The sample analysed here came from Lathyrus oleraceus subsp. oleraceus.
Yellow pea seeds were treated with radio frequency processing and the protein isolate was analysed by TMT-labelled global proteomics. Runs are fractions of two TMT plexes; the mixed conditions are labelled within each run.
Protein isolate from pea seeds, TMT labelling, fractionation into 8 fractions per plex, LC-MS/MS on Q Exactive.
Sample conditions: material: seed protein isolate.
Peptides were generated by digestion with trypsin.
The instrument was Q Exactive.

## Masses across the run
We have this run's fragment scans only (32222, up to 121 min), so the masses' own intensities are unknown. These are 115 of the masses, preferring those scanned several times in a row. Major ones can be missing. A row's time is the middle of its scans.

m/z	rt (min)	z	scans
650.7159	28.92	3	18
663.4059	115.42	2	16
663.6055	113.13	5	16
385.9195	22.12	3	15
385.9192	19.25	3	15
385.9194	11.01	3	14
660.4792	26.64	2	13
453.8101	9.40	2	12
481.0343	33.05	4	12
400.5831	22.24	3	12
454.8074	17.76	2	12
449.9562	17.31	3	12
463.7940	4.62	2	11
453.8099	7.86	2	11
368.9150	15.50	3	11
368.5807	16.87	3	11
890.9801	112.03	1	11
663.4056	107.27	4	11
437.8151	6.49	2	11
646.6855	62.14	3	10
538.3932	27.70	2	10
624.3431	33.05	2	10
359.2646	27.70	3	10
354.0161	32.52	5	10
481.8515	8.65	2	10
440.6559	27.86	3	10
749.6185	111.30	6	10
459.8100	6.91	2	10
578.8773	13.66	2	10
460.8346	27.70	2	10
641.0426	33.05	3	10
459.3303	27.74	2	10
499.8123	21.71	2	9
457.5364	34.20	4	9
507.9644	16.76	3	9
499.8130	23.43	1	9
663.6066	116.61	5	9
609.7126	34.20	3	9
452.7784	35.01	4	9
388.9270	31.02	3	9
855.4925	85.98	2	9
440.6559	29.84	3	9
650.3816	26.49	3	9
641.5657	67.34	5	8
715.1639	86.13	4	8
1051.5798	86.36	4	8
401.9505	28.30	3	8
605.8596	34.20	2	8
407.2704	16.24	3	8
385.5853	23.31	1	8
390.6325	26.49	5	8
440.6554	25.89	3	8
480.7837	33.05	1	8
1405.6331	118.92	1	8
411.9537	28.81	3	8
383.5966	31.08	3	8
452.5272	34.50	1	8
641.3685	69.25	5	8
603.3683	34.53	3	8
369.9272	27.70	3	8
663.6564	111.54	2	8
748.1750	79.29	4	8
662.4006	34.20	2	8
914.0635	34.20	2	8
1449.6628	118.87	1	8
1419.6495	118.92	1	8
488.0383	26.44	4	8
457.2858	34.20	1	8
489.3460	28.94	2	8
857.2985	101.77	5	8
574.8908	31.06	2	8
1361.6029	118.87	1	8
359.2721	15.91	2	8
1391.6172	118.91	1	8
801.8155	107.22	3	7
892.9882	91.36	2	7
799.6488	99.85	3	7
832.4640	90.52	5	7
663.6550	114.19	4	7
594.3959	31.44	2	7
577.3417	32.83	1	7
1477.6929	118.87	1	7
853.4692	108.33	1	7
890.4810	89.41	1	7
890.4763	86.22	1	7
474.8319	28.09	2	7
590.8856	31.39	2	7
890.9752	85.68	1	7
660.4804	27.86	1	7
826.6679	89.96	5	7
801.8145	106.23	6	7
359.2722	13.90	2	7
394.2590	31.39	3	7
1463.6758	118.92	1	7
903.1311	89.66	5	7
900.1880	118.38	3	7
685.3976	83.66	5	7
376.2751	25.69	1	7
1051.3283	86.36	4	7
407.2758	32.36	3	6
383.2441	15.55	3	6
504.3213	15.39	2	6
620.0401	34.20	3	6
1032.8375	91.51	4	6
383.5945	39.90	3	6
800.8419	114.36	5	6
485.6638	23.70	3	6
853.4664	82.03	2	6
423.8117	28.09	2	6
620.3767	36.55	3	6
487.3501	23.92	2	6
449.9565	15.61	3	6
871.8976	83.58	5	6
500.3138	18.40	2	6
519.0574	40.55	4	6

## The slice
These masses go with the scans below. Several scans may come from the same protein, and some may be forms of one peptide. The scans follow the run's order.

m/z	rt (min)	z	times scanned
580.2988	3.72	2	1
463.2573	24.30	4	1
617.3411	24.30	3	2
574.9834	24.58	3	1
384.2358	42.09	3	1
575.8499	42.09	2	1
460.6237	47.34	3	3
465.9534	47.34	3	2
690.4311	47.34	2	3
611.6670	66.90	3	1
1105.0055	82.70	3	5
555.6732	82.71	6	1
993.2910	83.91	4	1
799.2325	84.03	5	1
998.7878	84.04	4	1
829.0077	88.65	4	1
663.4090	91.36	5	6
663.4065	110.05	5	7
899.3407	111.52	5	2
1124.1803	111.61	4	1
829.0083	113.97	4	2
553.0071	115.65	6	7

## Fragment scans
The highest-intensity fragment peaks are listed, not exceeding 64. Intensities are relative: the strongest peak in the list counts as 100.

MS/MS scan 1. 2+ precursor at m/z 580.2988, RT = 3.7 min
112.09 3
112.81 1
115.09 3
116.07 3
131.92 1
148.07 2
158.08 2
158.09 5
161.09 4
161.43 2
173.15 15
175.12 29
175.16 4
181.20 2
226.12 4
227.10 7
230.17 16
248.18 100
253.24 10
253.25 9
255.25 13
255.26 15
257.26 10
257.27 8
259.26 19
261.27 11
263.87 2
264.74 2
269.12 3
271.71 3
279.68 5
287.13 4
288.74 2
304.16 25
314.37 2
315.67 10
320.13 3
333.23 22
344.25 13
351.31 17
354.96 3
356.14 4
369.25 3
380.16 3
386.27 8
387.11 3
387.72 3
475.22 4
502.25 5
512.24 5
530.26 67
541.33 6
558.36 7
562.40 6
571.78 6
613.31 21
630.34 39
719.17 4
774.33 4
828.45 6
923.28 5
Assignment: [TMT6plex]-REDPEER (fairly high, 85%) / something else (very low, 15%)
Labelled peaks:
530.26  y4
630.34  b3
175.12  y1
304.16  y2
613.31  b3-NH3
230.17  intact tag
386.27  b1
571.78  prec-NH3++
512.24  y4-H2O
158.09  y1-NH3
774.33  y6
287.13  y2-NH3
356.14  int PEE
112.09  immonium R-NH3

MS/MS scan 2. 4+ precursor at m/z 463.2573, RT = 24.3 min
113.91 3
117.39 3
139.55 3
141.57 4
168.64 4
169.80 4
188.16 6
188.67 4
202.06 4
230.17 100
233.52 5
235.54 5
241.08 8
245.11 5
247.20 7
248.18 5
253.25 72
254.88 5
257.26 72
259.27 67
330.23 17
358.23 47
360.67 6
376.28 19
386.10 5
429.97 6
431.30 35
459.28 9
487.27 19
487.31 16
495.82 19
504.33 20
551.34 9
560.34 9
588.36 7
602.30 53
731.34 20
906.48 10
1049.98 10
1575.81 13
Assignment: [TMT6plex]-QEDEEEK[TMT6plex]QK[TMT6plex] (high, 99%)
Labelled peaks:
230.17  intact tag
602.30  b3
358.23  b1
431.30  y3++
731.34  b4
504.33  y2
487.27  b2
376.28  y1
495.82  y4++
330.23  a1
487.31  y2-NH3
459.28  a2
560.34  y5++
551.34  y5-H2O++

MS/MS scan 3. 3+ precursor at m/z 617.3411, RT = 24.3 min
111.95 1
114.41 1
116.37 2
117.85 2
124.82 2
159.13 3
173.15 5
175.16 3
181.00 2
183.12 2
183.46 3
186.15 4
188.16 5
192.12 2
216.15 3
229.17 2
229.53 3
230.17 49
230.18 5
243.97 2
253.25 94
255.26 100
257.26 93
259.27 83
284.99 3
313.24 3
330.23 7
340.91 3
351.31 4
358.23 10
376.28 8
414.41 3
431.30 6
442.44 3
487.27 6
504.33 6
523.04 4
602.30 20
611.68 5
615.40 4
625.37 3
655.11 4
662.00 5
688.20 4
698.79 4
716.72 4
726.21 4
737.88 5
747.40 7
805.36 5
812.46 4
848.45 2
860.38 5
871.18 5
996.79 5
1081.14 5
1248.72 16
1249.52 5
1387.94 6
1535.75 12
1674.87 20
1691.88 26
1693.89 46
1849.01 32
Same neutral mass as scan 2, at another charge and at about the same time. Shared peaks include that scan's b1, b2, b3, y1, y2 and y3++.
Assignment: [TMT6plex]-QEDEEEK[TMT6plex]QK[TMT6plex] (fairly high, 90%)
Labelled peaks:
230.17  intact tag
602.30  b3
1248.72  y6
358.23  b1
376.28  y1
330.23  a1
504.33  y2
431.30  y3++
487.27  b2
860.38  b5
737.88  b8++

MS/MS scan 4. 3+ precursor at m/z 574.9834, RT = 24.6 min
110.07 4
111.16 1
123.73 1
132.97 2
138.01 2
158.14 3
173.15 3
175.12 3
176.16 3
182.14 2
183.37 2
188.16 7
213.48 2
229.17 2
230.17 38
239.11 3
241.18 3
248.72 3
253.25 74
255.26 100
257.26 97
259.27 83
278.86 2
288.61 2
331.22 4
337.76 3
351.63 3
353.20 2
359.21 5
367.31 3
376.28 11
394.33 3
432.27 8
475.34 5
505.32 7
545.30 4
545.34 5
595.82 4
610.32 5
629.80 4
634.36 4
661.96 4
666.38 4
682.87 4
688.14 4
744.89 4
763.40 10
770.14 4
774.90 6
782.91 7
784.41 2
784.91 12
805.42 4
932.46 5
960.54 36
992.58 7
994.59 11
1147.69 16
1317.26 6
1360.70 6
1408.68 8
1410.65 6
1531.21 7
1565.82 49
Assignment: [TMT6plex]-EK[TMT6plex]EDEEEK[TMT6plex] (fairly high, 90%)
Labelled peaks:
230.17  intact tag
960.54  b4
376.28  y1
763.40  y4
505.32  y2
359.21  b1
682.87  y7++
545.30  b5++
331.22  a1
634.36  y3

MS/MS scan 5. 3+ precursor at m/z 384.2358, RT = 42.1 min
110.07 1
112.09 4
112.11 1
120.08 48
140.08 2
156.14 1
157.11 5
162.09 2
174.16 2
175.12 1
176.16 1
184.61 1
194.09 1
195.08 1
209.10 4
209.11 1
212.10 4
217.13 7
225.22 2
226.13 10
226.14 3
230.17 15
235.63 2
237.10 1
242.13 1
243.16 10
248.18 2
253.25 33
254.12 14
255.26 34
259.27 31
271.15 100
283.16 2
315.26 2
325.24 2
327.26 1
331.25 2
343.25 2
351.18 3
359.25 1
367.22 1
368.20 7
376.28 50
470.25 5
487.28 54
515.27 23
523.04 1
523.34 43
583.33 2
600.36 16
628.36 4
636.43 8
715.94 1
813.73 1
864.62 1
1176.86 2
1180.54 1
Assignment: RNPFLFK[TMT6plex] (high, 98%)
Labelled peaks:
271.15  b2
487.28  a4
376.28  y1
120.08  immonium F
523.34  y2
515.27  b4
600.36  a5
230.17  intact tag
254.12  b2-NH3
243.16  a2
636.43  y3
368.20  b3
212.10  int NP
628.36  b5
112.09  immonium R-NH3
351.18  b3-NH3
184.61  b3++
359.25  y1-NH3

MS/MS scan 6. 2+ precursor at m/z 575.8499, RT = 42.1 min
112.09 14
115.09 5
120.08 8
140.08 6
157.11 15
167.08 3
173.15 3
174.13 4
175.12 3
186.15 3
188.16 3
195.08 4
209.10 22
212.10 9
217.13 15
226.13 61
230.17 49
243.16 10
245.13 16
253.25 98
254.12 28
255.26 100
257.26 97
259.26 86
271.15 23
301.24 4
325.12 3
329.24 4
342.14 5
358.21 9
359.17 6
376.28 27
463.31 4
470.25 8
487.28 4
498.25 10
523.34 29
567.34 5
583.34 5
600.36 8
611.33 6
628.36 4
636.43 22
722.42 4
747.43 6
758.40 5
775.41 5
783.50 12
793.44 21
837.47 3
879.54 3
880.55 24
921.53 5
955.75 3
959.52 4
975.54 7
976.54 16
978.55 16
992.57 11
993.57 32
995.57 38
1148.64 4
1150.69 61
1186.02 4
Same neutral mass as scan 5, in a different charge state and at about the same time. Shared peaks include scan 5's b2, b5, y1, y2 and y3.
Assignment: RNPFLFK[TMT6plex] (high, 99%)
Labelled peaks:
1150.69  prec
230.17  intact tag
523.34  y2
254.12  b2-NH3
376.28  y1
880.55  y5
271.15  b2
636.43  y3
112.09  immonium R-NH3
783.50  y4
243.16  a2
498.25  b4-NH3
600.36  a5
120.08  immonium F
611.33  b5-NH3
758.40  b6-NH3
567.34  prec-NH3++
628.36  b5

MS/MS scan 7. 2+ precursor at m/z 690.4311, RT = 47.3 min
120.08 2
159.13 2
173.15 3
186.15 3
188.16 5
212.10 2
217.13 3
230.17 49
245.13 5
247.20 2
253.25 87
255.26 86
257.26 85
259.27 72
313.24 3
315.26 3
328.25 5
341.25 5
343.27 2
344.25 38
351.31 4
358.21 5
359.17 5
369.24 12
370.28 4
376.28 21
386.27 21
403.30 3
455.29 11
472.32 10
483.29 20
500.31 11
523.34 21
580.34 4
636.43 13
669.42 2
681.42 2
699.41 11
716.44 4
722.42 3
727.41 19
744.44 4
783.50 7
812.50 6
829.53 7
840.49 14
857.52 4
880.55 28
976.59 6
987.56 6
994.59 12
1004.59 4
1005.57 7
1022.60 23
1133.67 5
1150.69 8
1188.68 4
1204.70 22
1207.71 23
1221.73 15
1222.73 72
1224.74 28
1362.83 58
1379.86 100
Against scan 5, this peptide measures about 229.16 Da heavier. The peaks in common include scan 5's y1, y2 and y3. Moved by the same mass: that scan's b2 to 500.31, b4 to 744.44, b5 to 857.52.
Assignment: [TMT6plex]-RNPFLFK[TMT6plex] (high, 99%)
Labelled peaks:
1379.86  prec
230.17  intact tag
880.55  y5
386.27  b1
523.34  y2
376.28  y1
483.29  b2-NH3
727.41  b4-NH3
840.49  b5-NH3
636.43  y3
994.59  y6
500.31  b2
472.32  a2
829.53  a5
783.50  y4
987.56  b6-NH3
976.59  a6
580.34  b3-NH3
716.44  a4
1004.59  b6
857.52  b5
744.44  b4
120.08  immonium F
681.42  prec-H2O++

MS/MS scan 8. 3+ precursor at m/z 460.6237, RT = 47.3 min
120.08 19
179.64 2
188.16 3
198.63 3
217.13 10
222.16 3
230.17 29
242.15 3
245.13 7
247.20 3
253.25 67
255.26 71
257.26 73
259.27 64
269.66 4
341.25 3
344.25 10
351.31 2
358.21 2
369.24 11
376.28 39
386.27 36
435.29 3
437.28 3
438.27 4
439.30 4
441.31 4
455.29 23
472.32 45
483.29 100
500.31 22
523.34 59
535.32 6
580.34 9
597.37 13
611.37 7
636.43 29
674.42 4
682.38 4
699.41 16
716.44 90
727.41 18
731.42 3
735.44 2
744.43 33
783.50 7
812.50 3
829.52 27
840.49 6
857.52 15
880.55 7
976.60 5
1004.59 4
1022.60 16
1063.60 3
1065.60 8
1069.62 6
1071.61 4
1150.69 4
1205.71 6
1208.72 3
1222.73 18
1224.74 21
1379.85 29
The same neutral mass as scan 7, at another charge and at about the same time. Recurring here: scan 7's b4, b5, b6, y1, y2, y3, y4 and y5.
Assignment: [TMT6plex]-RNPFLFK[TMT6plex] (high, 99%)
Labelled peaks:
483.29  b2-NH3
716.44  a4
523.34  y2
472.32  a2
376.28  y1
386.27  b1
744.43  b4
1379.85  prec
636.43  y3
230.17  intact tag
829.52  a5
500.31  b2
120.08  immonium F
727.41  b4-NH3
857.52  b5
597.37  b3
217.13  int PF-CO
580.34  b3-NH3
880.55  y5
245.13  int PF
783.50  y4
840.49  b5-NH3
976.60  a6
1004.59  b6
242.15  b2-NH3++
358.21  int PFL

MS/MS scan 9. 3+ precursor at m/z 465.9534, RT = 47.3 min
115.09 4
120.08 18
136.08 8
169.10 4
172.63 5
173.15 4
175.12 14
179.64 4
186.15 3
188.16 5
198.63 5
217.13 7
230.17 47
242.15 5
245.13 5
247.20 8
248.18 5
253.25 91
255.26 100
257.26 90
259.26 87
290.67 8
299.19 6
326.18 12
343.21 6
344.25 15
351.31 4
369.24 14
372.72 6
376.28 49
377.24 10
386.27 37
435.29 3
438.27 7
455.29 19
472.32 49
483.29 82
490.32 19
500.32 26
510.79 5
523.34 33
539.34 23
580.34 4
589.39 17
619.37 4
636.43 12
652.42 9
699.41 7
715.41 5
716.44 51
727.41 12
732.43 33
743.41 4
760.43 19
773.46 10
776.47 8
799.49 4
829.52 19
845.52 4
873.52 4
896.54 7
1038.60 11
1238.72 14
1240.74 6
Assignment: no reliable match

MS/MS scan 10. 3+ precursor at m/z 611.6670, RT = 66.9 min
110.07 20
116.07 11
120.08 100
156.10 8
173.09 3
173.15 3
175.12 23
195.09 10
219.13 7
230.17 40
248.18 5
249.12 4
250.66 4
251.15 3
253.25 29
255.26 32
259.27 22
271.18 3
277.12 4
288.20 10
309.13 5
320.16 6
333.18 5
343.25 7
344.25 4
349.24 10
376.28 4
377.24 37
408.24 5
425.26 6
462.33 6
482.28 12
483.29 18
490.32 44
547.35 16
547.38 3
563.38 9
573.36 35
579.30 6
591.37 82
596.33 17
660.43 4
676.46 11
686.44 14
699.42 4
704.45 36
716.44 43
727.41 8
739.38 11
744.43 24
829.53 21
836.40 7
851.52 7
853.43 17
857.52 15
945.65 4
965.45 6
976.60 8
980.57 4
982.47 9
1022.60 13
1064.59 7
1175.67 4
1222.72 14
Assignment: [TMT6plex]-FLTLFENE[Methyl]NGHIR (fairly high, 90%)
Labelled peaks:
120.08  immonium F
591.37  b3
490.32  b2
230.17  intact tag
377.24  b1
704.45  b4
573.36  b3-H2O
175.12  y1
110.07  immonium H
596.33  y5
853.43  y7
686.44  b4-H2O
482.28  y4
739.38  y6
676.46  a4
288.20  y2
195.09  int GH
349.24  a1
982.47  y8
563.38  a3
851.52  b5
836.40  y7-NH3
462.33  a2
965.45  y8-NH3
579.30  y5-NH3
425.26  y3
408.24  y3-NH3
309.13  int NGH
980.57  b6
249.12  int FE-CO
277.12  int FE
251.15  int HI
271.18  y2-NH3

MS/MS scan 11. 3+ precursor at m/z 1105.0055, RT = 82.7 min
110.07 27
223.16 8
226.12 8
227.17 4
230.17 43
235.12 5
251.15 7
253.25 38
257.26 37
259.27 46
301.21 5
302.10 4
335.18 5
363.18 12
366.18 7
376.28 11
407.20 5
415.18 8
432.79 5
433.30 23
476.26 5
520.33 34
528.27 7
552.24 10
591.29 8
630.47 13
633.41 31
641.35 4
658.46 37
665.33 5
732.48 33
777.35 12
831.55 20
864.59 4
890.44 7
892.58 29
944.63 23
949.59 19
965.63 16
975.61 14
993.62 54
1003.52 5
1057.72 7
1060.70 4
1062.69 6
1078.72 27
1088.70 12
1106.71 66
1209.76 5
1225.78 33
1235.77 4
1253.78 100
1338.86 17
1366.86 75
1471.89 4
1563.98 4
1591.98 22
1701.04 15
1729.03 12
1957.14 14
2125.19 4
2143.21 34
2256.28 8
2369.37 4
Assignment: [TMT6plex]-AK[TMT6plex]PHTIFLPQHIDADLILVVLSGK[TMT6plex] (high, 99%)
Labelled peaks:
1253.78  b7
1366.86  b8
1106.71  b6
993.62  b5
230.17  intact tag
658.46  b2
2143.21  b15
520.33  y3
1225.78  a7
732.48  y5
633.41  y4
892.58  b4
110.07  immonium H
1078.72  a6
944.63  y7
433.30  y2
1591.98  b10
831.55  y6
1338.86  y11-H2O
965.63  a5
1701.04  a11
975.61  b5-H2O
1957.14  b13
630.47  a2
1729.03  b11
363.18  int PQH
1088.70  b6-H2O
376.28  y1
226.12  int PQ
591.29  int PQHID
415.18  int IDAD
2256.28  b16
223.16  int HI-CO
1057.72  y8
366.18  int HID
251.15  int HI
301.21  b1
476.26  int LPQH
235.12  int PH
302.10  int DAD
1235.77  b7-H2O
1471.89  y12
864.59  a4
2369.37  b17
227.17  int LI
2125.19  b15-H2O
1563.98  a10

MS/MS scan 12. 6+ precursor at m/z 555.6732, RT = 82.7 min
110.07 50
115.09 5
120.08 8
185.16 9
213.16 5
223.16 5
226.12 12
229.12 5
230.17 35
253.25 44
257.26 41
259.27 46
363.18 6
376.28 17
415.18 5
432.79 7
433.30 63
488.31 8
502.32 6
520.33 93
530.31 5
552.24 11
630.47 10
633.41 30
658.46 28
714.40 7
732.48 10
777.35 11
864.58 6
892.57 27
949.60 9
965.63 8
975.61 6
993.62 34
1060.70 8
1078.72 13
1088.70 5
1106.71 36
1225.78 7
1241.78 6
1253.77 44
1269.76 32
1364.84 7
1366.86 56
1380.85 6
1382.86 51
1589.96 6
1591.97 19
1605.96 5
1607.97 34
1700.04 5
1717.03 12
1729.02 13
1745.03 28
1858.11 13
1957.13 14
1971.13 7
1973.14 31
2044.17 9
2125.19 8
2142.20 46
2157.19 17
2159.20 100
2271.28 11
Assignment: [TMT6plex]-AK[TMT6plex]PHTIFLP[Oxidation]QHIDADLILVVLSGK[TMT6plex] (low, 40%) / [TMT6plex]-AK[TMT6plex]PHTIFLPQH[Oxidation]IDADLILVVLSGK[TMT6plex] (very low, 30%) / something else (very low, 30%)
Too few site-determining ions to place the modification firmly.
Labelled peaks (top candidate):
2159.20  b15
520.33  y3
433.30  y2
1366.86  b8
110.07  immonium H
1253.77  b7
1106.71  b6
230.17  intact tag
1607.97  b10
993.62  b5
1973.14  b13
633.41  y4
658.46  b2
1745.03  b11
892.57  b4
376.28  y1
1858.11  b12
1078.72  a6
1717.03  a11
630.47  a2
732.48  y5
185.16  int LV-CO
2044.17  b14
965.63  a5
120.08  immonium F
488.31  b5-H2O++
1225.78  a7
1589.96  b10-H2O
975.61  b5-H2O
502.32  y3-H2O
864.58  a4
1088.70  b6-H2O
213.16  int LV
229.12  int ID
415.18  int IDAD

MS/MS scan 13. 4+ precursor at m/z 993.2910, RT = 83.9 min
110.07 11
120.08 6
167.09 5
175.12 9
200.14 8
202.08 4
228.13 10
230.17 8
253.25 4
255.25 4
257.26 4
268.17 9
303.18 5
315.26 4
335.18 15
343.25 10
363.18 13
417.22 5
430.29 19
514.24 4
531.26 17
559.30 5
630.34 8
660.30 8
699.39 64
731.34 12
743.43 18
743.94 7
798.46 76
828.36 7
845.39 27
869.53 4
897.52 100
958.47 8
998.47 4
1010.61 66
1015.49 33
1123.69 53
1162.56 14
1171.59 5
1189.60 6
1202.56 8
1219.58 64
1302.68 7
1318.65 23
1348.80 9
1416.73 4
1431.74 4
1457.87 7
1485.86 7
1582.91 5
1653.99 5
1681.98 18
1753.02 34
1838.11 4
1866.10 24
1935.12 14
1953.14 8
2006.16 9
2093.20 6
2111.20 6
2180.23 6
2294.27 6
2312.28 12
Assignment: [TMT6plex]-LSPGDVVIIPAGHPVAISASSNLNLVGFGINAENNQR (high, 99%)
Labelled peaks:
897.52  b7
798.46  b6
1010.61  b8
1219.58  y11
699.39  b5
1123.69  b9
1753.02  b16
1015.49  y9
845.39  y7
1866.10  b17
1318.65  y12
430.29  b2
1681.98  b15
531.26  y4
1162.56  y10
1935.12  b18-H2O
363.18  int PAGH
2312.28  b22
731.34  y6
110.07  immonium H
343.25  b1
228.13  int NL
1348.80  b12
268.17  int PVA
175.12  y1
2006.16  b19-H2O
958.47  y8
1953.14  b18
660.30  y5
1202.56  y11-NH3
230.17  intact tag
200.14  int NL-CO
1457.87  a13
1302.68  y25-H2O++
1485.86  b13
828.36  y7-NH3
2180.23  b21-H2O
2093.20  b20-H2O
120.08  immonium F
2111.20  b20
2294.27  b22-H2O
1582.91  b14
559.30  int PAGHPV
1653.99  a15
303.18  y2
417.22  y3
869.53  a7
202.08  int SN
1838.11  a17
998.47  y9-NH3
514.24  y4-NH3
315.26  a1
1431.74  y13

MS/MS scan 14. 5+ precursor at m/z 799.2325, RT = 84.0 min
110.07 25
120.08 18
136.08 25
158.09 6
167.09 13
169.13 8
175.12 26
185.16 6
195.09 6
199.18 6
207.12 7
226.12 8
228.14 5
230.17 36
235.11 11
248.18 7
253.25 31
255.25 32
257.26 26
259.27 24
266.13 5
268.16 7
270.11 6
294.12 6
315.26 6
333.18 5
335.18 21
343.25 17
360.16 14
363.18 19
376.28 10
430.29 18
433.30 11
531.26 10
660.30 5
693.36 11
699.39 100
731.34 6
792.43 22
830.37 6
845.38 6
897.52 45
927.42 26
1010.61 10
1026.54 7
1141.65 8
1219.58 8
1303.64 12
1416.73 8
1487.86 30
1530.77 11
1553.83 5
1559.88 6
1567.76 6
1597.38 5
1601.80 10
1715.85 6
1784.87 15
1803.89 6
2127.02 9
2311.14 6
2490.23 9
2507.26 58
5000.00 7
Assignment: unassigned

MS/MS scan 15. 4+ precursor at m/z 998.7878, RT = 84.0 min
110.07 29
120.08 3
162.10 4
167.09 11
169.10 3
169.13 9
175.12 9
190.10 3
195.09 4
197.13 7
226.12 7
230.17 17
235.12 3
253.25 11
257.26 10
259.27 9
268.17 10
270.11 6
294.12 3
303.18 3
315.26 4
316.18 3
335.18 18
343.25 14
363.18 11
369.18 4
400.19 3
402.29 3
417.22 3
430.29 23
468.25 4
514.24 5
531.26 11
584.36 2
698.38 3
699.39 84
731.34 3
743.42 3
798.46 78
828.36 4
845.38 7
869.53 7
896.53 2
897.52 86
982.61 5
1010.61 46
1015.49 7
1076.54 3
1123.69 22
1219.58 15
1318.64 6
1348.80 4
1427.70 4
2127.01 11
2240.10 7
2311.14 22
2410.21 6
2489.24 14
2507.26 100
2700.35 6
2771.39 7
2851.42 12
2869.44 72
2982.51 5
Assignment: no confident match

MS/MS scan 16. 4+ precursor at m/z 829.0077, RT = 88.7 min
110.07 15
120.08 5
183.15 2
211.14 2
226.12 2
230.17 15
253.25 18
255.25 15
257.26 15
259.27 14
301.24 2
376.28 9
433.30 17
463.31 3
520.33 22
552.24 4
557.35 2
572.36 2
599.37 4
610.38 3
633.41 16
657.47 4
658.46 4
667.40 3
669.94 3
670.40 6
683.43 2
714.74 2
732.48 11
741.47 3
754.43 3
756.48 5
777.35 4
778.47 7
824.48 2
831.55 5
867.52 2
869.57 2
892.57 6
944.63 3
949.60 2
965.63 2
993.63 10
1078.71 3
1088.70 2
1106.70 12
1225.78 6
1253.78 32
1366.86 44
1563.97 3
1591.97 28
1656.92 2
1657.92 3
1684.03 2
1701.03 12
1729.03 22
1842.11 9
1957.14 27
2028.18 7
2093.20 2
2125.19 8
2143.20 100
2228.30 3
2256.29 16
Same neutral mass as scan 11, at another charge, but 6 min later. Shared peaks include that scan's b16, y1, y2, y3, y4, y5, y6 and y7.
Assignment: [TMT6plex]-AK[TMT6plex]PHTIFLPQHIDADLILVVLSGK[TMT6plex] (high, 99%)
Labelled peaks:
2143.20  b15
1366.86  b8
1253.78  b7
1591.97  b10
1957.14  b13
520.33  y3
1729.03  b11
433.30  y2
2256.29  b16
633.41  y4
110.07  immonium H
230.17  intact tag
1106.70  b6
1701.03  a11
732.48  y5
1842.11  b12
376.28  y1
2125.19  b15-H2O
2028.18  b14
892.57  b4
1225.78  a7
831.55  y6
120.08  immonium F
658.46  b2
2228.30  a16
944.63  y7
1078.71  a6
1563.97  a10
669.94  y11-H2O++
1088.70  b6-H2O
226.12  int PQ
183.15  int LP-CO
211.14  int LP

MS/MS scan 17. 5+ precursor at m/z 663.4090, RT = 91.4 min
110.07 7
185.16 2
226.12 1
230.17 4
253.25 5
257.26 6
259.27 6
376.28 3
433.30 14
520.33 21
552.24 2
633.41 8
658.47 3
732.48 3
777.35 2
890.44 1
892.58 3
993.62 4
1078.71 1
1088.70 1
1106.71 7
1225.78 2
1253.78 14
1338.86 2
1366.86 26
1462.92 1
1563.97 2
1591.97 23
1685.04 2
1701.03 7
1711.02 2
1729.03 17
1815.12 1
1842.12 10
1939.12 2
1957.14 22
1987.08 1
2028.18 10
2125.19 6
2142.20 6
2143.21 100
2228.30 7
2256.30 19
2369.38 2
The same neutral mass as scan 16, in a different charge state, but 3 min later. Shared peaks include scan 16's b14, b15, b16, y1, y2, y3, y4 and y5.
Assignment: [TMT6plex]-AK[TMT6plex]PHTIFLPQHIDADLILVVLSGK[TMT6plex] (high, 99%)
Labelled peaks:
2143.21  b15
1366.86  b8
1591.97  b10
1957.14  b13
520.33  y3
2256.30  b16
1729.03  b11
1253.78  b7
433.30  y2
1842.12  b12
2028.18  b14
633.41  y4
1106.71  b6
1701.03  a11
110.07  immonium H
2228.30  a16
2125.19  b15-H2O
230.17  intact tag
993.62  b5
892.58  b4
732.48  y5
376.28  y1
658.47  b2
1939.12  b13-H2O
1563.97  a10
1711.02  b11-H2O
1338.86  y11-H2O
2369.38  b17
1225.78  a7
1078.71  a6
1088.70  b6-H2O
226.12  int PQ

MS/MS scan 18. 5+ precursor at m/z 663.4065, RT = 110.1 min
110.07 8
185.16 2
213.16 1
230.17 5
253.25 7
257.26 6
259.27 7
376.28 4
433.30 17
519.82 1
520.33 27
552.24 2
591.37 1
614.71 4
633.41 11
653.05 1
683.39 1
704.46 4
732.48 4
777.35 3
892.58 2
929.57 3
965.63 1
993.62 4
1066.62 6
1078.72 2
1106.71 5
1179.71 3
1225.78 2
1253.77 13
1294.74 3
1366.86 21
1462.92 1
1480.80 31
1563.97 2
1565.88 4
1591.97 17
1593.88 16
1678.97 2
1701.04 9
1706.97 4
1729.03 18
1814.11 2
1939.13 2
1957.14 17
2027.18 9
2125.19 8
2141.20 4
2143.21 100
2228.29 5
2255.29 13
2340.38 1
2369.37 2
The same neutral mass as scan 11, in a different charge state, but 27 min later. Recurring here: scan 11's b13, b15, b17, y1, y2, y3, y4 and y5.
Assignment: [TMT6plex]-AK[TMT6plex]PHTIFLPQHIDADLILVVLSGK[TMT6plex] (high, 99%)
Labelled peaks:
2143.21  b15
520.33  y3
1366.86  b8
1729.03  b11
1957.14  b13
1591.97  b10
433.30  y2
1253.77  b7
633.41  y4
1701.04  a11
110.07  immonium H
2125.19  b15-H2O
1106.71  b6
230.17  intact tag
614.71  b12+++
732.48  y5
993.62  b5
376.28  y1
2369.37  b17
185.16  int LV-CO
892.58  b4
1225.78  a7
1078.72  a6
1939.13  b13-H2O
1563.97  a10
213.16  int LV
653.05  b13+++
965.63  a5

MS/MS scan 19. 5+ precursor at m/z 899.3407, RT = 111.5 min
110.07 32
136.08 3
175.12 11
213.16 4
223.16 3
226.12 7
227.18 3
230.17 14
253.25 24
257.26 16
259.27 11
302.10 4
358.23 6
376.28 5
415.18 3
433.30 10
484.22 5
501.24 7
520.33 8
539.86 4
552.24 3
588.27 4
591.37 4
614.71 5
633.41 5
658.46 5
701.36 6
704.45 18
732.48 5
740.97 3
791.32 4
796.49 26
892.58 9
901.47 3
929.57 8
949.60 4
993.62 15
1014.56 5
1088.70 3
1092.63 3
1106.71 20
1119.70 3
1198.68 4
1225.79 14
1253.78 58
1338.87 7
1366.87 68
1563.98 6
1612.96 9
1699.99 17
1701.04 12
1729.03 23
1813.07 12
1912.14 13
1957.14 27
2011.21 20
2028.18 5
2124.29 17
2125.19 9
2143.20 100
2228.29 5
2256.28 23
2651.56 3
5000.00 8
Compared with scan 17, this peptide measures about 1179.66 Da heavier. Recurring here: scan 17's b6, b7, b8, b11, b13, b14, b15 and b16. Shifted by that mass: that scan's y2 to 1612.96 (y13 here), y3 to 1699.99 (y14 here), y4 to 1813.07 (y15 here), y5 to 1912.14 (y16 here).
Assignment: [TMT6plex]-AK[TMT6plex]PHTIFLPQHIDADLILVVLSGK[TMT6plex]AILTVLSPNDR (high, 98%)
Labelled peaks:
2143.20  b15
1366.87  b8
1253.78  b7
110.07  immonium H
1957.14  b13
796.49  b10++
2256.28  b16
1729.03  b11
1106.71  b6
2011.21  y17
2124.29  y18
1699.99  y14
993.62  b5
230.17  intact tag
1912.14  y16
1813.07  y15
1701.04  a11
175.12  y1
2125.19  b15-H2O
892.58  b4
1612.96  y13
501.24  y4
226.12  int PQ
1338.87  a8
701.36  y6
658.46  b2
614.71  b12+++
1014.56  y9
2028.18  b14
484.22  y4-NH3
2228.29  a16
213.16  int LV
302.10  int DAD
588.27  y5
1198.68  y11
1088.70  b6-H2O
2651.56  y23
901.47  y8
415.18  int IDAD
227.18  int LI

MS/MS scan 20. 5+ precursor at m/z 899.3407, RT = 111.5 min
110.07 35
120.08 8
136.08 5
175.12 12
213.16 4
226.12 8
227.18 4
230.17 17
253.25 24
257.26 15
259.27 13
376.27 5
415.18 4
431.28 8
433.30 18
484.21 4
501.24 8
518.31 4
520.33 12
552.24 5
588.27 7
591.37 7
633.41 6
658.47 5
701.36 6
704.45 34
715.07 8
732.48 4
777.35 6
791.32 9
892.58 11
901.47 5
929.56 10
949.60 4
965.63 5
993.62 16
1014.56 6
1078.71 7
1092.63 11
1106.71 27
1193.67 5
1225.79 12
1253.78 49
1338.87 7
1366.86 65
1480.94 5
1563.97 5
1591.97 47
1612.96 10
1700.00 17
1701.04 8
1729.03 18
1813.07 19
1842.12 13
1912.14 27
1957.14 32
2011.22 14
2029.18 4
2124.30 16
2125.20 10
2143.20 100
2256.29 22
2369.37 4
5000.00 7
Same precursor as scan 19 and at about the same time. Shared peaks include scan 19's y8, y9, y13, y14, y15, y16, y17 and y18.
Assignment: [TMT6plex]-AK[TMT6plex]PHTIFLPQHIDADLILVVLSGK[TMT6plex]AILTVLSPNDR (high, 98%)
Labelled peaks:
2143.20  b15
1366.86  b8
1253.78  b7
1591.97  b10
110.07  immonium H
1957.14  b13
1912.14  y16
1106.71  b6
2256.29  b16
1813.07  y15
1729.03  b11
230.17  intact tag
1700.00  y14
2124.30  y18
993.62  b5
2011.22  y17
1842.12  b12
175.12  y1
1225.79  a7
892.58  b4
2125.20  b15-H2O
1612.96  y13
1701.04  a11
715.07  b15+++
226.12  int PQ
120.08  immonium F
501.24  y4
1338.87  a8
1078.71  a6
588.27  y5
1014.56  y9
701.36  y6
1563.97  a10
965.63  a5
658.47  b2
901.47  y8
2369.37  b17
213.16  int LV
484.21  y4-NH3
227.18  int LI
415.18  int IDAD

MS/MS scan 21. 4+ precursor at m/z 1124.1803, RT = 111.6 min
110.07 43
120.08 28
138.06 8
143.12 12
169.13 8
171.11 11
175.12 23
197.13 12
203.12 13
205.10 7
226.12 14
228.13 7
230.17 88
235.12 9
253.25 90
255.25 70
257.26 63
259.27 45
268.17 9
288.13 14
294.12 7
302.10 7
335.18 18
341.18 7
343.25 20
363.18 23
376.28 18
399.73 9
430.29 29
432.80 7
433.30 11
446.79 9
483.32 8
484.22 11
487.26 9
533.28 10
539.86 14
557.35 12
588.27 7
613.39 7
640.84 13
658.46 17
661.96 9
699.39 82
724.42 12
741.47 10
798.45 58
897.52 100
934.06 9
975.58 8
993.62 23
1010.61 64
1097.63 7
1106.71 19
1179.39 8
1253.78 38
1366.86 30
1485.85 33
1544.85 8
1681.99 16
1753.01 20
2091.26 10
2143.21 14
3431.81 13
Assignment: [TMT6plex]-AK[TMT6plex]PHTIFLPQHIDADLILVVLSGK[TMT6plex]AILTVLSPNDR at M+1 (fairly high, 90%)
Labelled peaks:
230.17  intact tag
110.07  immonium H
1253.78  b7
1366.86  b8
120.08  immonium F
363.18  int PQH
175.12  y1
993.62  b5
1106.71  b6
658.46  b2
1681.99  y14-H2O
2143.21  b15
484.22  y4-NH3
446.79  b4++
302.10  int DAD
588.27  y5

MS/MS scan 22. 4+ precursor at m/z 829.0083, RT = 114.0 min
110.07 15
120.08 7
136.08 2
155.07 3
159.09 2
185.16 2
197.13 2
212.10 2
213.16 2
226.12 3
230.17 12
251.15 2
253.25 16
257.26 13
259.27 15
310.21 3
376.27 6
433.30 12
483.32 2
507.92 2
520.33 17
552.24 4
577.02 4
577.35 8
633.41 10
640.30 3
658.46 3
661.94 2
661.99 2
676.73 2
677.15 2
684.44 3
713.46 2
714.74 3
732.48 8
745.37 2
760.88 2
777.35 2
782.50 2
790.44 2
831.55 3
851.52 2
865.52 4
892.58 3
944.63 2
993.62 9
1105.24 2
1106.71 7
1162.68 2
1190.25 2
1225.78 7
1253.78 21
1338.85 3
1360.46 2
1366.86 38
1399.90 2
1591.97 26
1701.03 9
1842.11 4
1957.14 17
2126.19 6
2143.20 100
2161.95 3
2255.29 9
The same precursor as scan 16, but 25 min later. Recurring here: scan 16's b15, y1, y2, y3, y4, y5, y6 and y7.
Assignment: [TMT6plex]-AK[TMT6plex]PHTIFLPQHIDADLILVVLSGK[TMT6plex] (high, 99%)
Labelled peaks:
2143.20  b15
1366.86  b8
1591.97  b10
1253.78  b7
1957.14  b13
520.33  y3
110.07  immonium H
230.17  intact tag
433.30  y2
633.41  y4
993.62  b5
732.48  y5
1106.71  b6
120.08  immonium F
1225.78  a7
376.27  y1
2126.19  b15-NH3
1842.11  b12
577.02  b11+++
1338.85  y11-H2O
892.58  b4
831.55  y6
226.12  int PQ
658.46  b2
676.73  b14+++
213.16  int LV
944.63  y7
251.15  int HI
185.16  int LV-CO

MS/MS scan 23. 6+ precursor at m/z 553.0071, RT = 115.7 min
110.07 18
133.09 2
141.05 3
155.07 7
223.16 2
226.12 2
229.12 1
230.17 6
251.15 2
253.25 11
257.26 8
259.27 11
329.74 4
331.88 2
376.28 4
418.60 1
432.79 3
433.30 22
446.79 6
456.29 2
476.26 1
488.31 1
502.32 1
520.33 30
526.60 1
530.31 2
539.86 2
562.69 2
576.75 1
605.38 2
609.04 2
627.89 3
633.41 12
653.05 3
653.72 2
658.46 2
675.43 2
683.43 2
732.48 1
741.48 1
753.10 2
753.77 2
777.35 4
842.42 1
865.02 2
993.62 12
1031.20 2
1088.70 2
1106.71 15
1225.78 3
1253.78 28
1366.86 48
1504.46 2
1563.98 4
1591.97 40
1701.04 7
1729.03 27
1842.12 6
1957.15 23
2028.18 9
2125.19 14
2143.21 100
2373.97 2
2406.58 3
The same neutral mass as scan 16, at another charge, but 27 min later. The peaks in common include that scan's b13, b14, b15, y1, y2, y3, y4 and y5.
Assignment: [TMT6plex]-AK[TMT6plex]PHTIFLPQHIDADLILVVLSGK[TMT6plex] (high, 99%)
Labelled peaks:
2143.21  b15
1366.86  b8
1591.97  b10
520.33  y3
1253.78  b7
1729.03  b11
1957.15  b13
433.30  y2
110.07  immonium H
1106.71  b6
2125.19  b15-H2O
993.62  b5
633.41  y4
2028.18  b14
1701.04  a11
230.17  intact tag
1842.12  b12
446.79  b4++
329.74  b2++
376.28  y1
1563.98  a10
1225.78  a7
653.05  b13+++
456.29  b8+++
1088.70  b6-H2O
658.46  b2
865.02  b11++
223.16  int HI-CO
226.12  int PQ
331.88  b5+++
251.15  int HI
418.60  b7+++
488.31  b5-H2O++
732.48  y5
229.12  int ID
502.32  y3-H2O
476.26  int LPQH

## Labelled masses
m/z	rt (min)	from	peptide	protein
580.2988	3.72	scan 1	[TMT6plex]-REDPEER	cvc (or a close relative)
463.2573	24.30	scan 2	[TMT6plex]-QEDEEEK[TMT6plex]QK[TMT6plex]	cvc
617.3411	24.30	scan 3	[TMT6plex]-QEDEEEK[TMT6plex]QK[TMT6plex]	cvc
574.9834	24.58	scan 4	[TMT6plex]-EK[TMT6plex]EDEEEK[TMT6plex]	cvc
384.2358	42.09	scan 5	RNPFLFK[TMT6plex]	cvc (or a close relative)
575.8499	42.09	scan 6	RNPFLFK[TMT6plex]	cvc (or a close relative)
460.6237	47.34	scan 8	[TMT6plex]-RNPFLFK[TMT6plex]	cvc (or a close relative)
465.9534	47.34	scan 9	unknown	-
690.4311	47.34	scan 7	[TMT6plex]-RNPFLFK[TMT6plex]	cvc (or a close relative)
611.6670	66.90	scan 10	[TMT6plex]-FLTLFENE[Methyl]NGHIR	cvc (or a close relative)
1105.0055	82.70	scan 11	[TMT6plex]-AK[TMT6plex]PHTIFLPQHIDADLILVVLSGK[TMT6plex]	cvc
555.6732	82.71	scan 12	[TMT6plex]-AK[TMT6plex]PHTIFLP[Oxidation]QHIDADLILVVLSGK[TMT6plex] (only a guess)	cvc, if the peptide is right
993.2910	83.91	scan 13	[TMT6plex]-LSPGDVVIIPAGHPVAISASSNLNLVGFGINAENNQR	a variant or close relative of cvc
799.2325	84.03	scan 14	unknown	-
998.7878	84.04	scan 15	unknown	-
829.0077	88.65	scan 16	[TMT6plex]-AK[TMT6plex]PHTIFLPQHIDADLILVVLSGK[TMT6plex]	cvc
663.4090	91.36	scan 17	[TMT6plex]-AK[TMT6plex]PHTIFLPQHIDADLILVVLSGK[TMT6plex]	cvc
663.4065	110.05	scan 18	[TMT6plex]-AK[TMT6plex]PHTIFLPQHIDADLILVVLSGK[TMT6plex]	cvc
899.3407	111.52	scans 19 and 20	[TMT6plex]-AK[TMT6plex]PHTIFLPQHIDADLILVVLSGK[TMT6plex]AILTVLSPNDR	cvc
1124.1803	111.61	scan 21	[TMT6plex]-AK[TMT6plex]PHTIFLPQHIDADLILVVLSGK[TMT6plex]AILTVLSPNDR at M+1	cvc
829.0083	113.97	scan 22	[TMT6plex]-AK[TMT6plex]PHTIFLPQHIDADLILVVLSGK[TMT6plex]	cvc
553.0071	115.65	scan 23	[TMT6plex]-AK[TMT6plex]PHTIFLPQHIDADLILVVLSGK[TMT6plex]	cvc

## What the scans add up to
- Scans 1, 2, 3, 4, 5, 6, 7, 8, 10, 11, 13, 16, 17, 18, 19, 20, 21, 22 and 23: 8 peptides of Convicilin (cvc, Q9M3X6) or of its close relatives. Scan 12 may belong here too.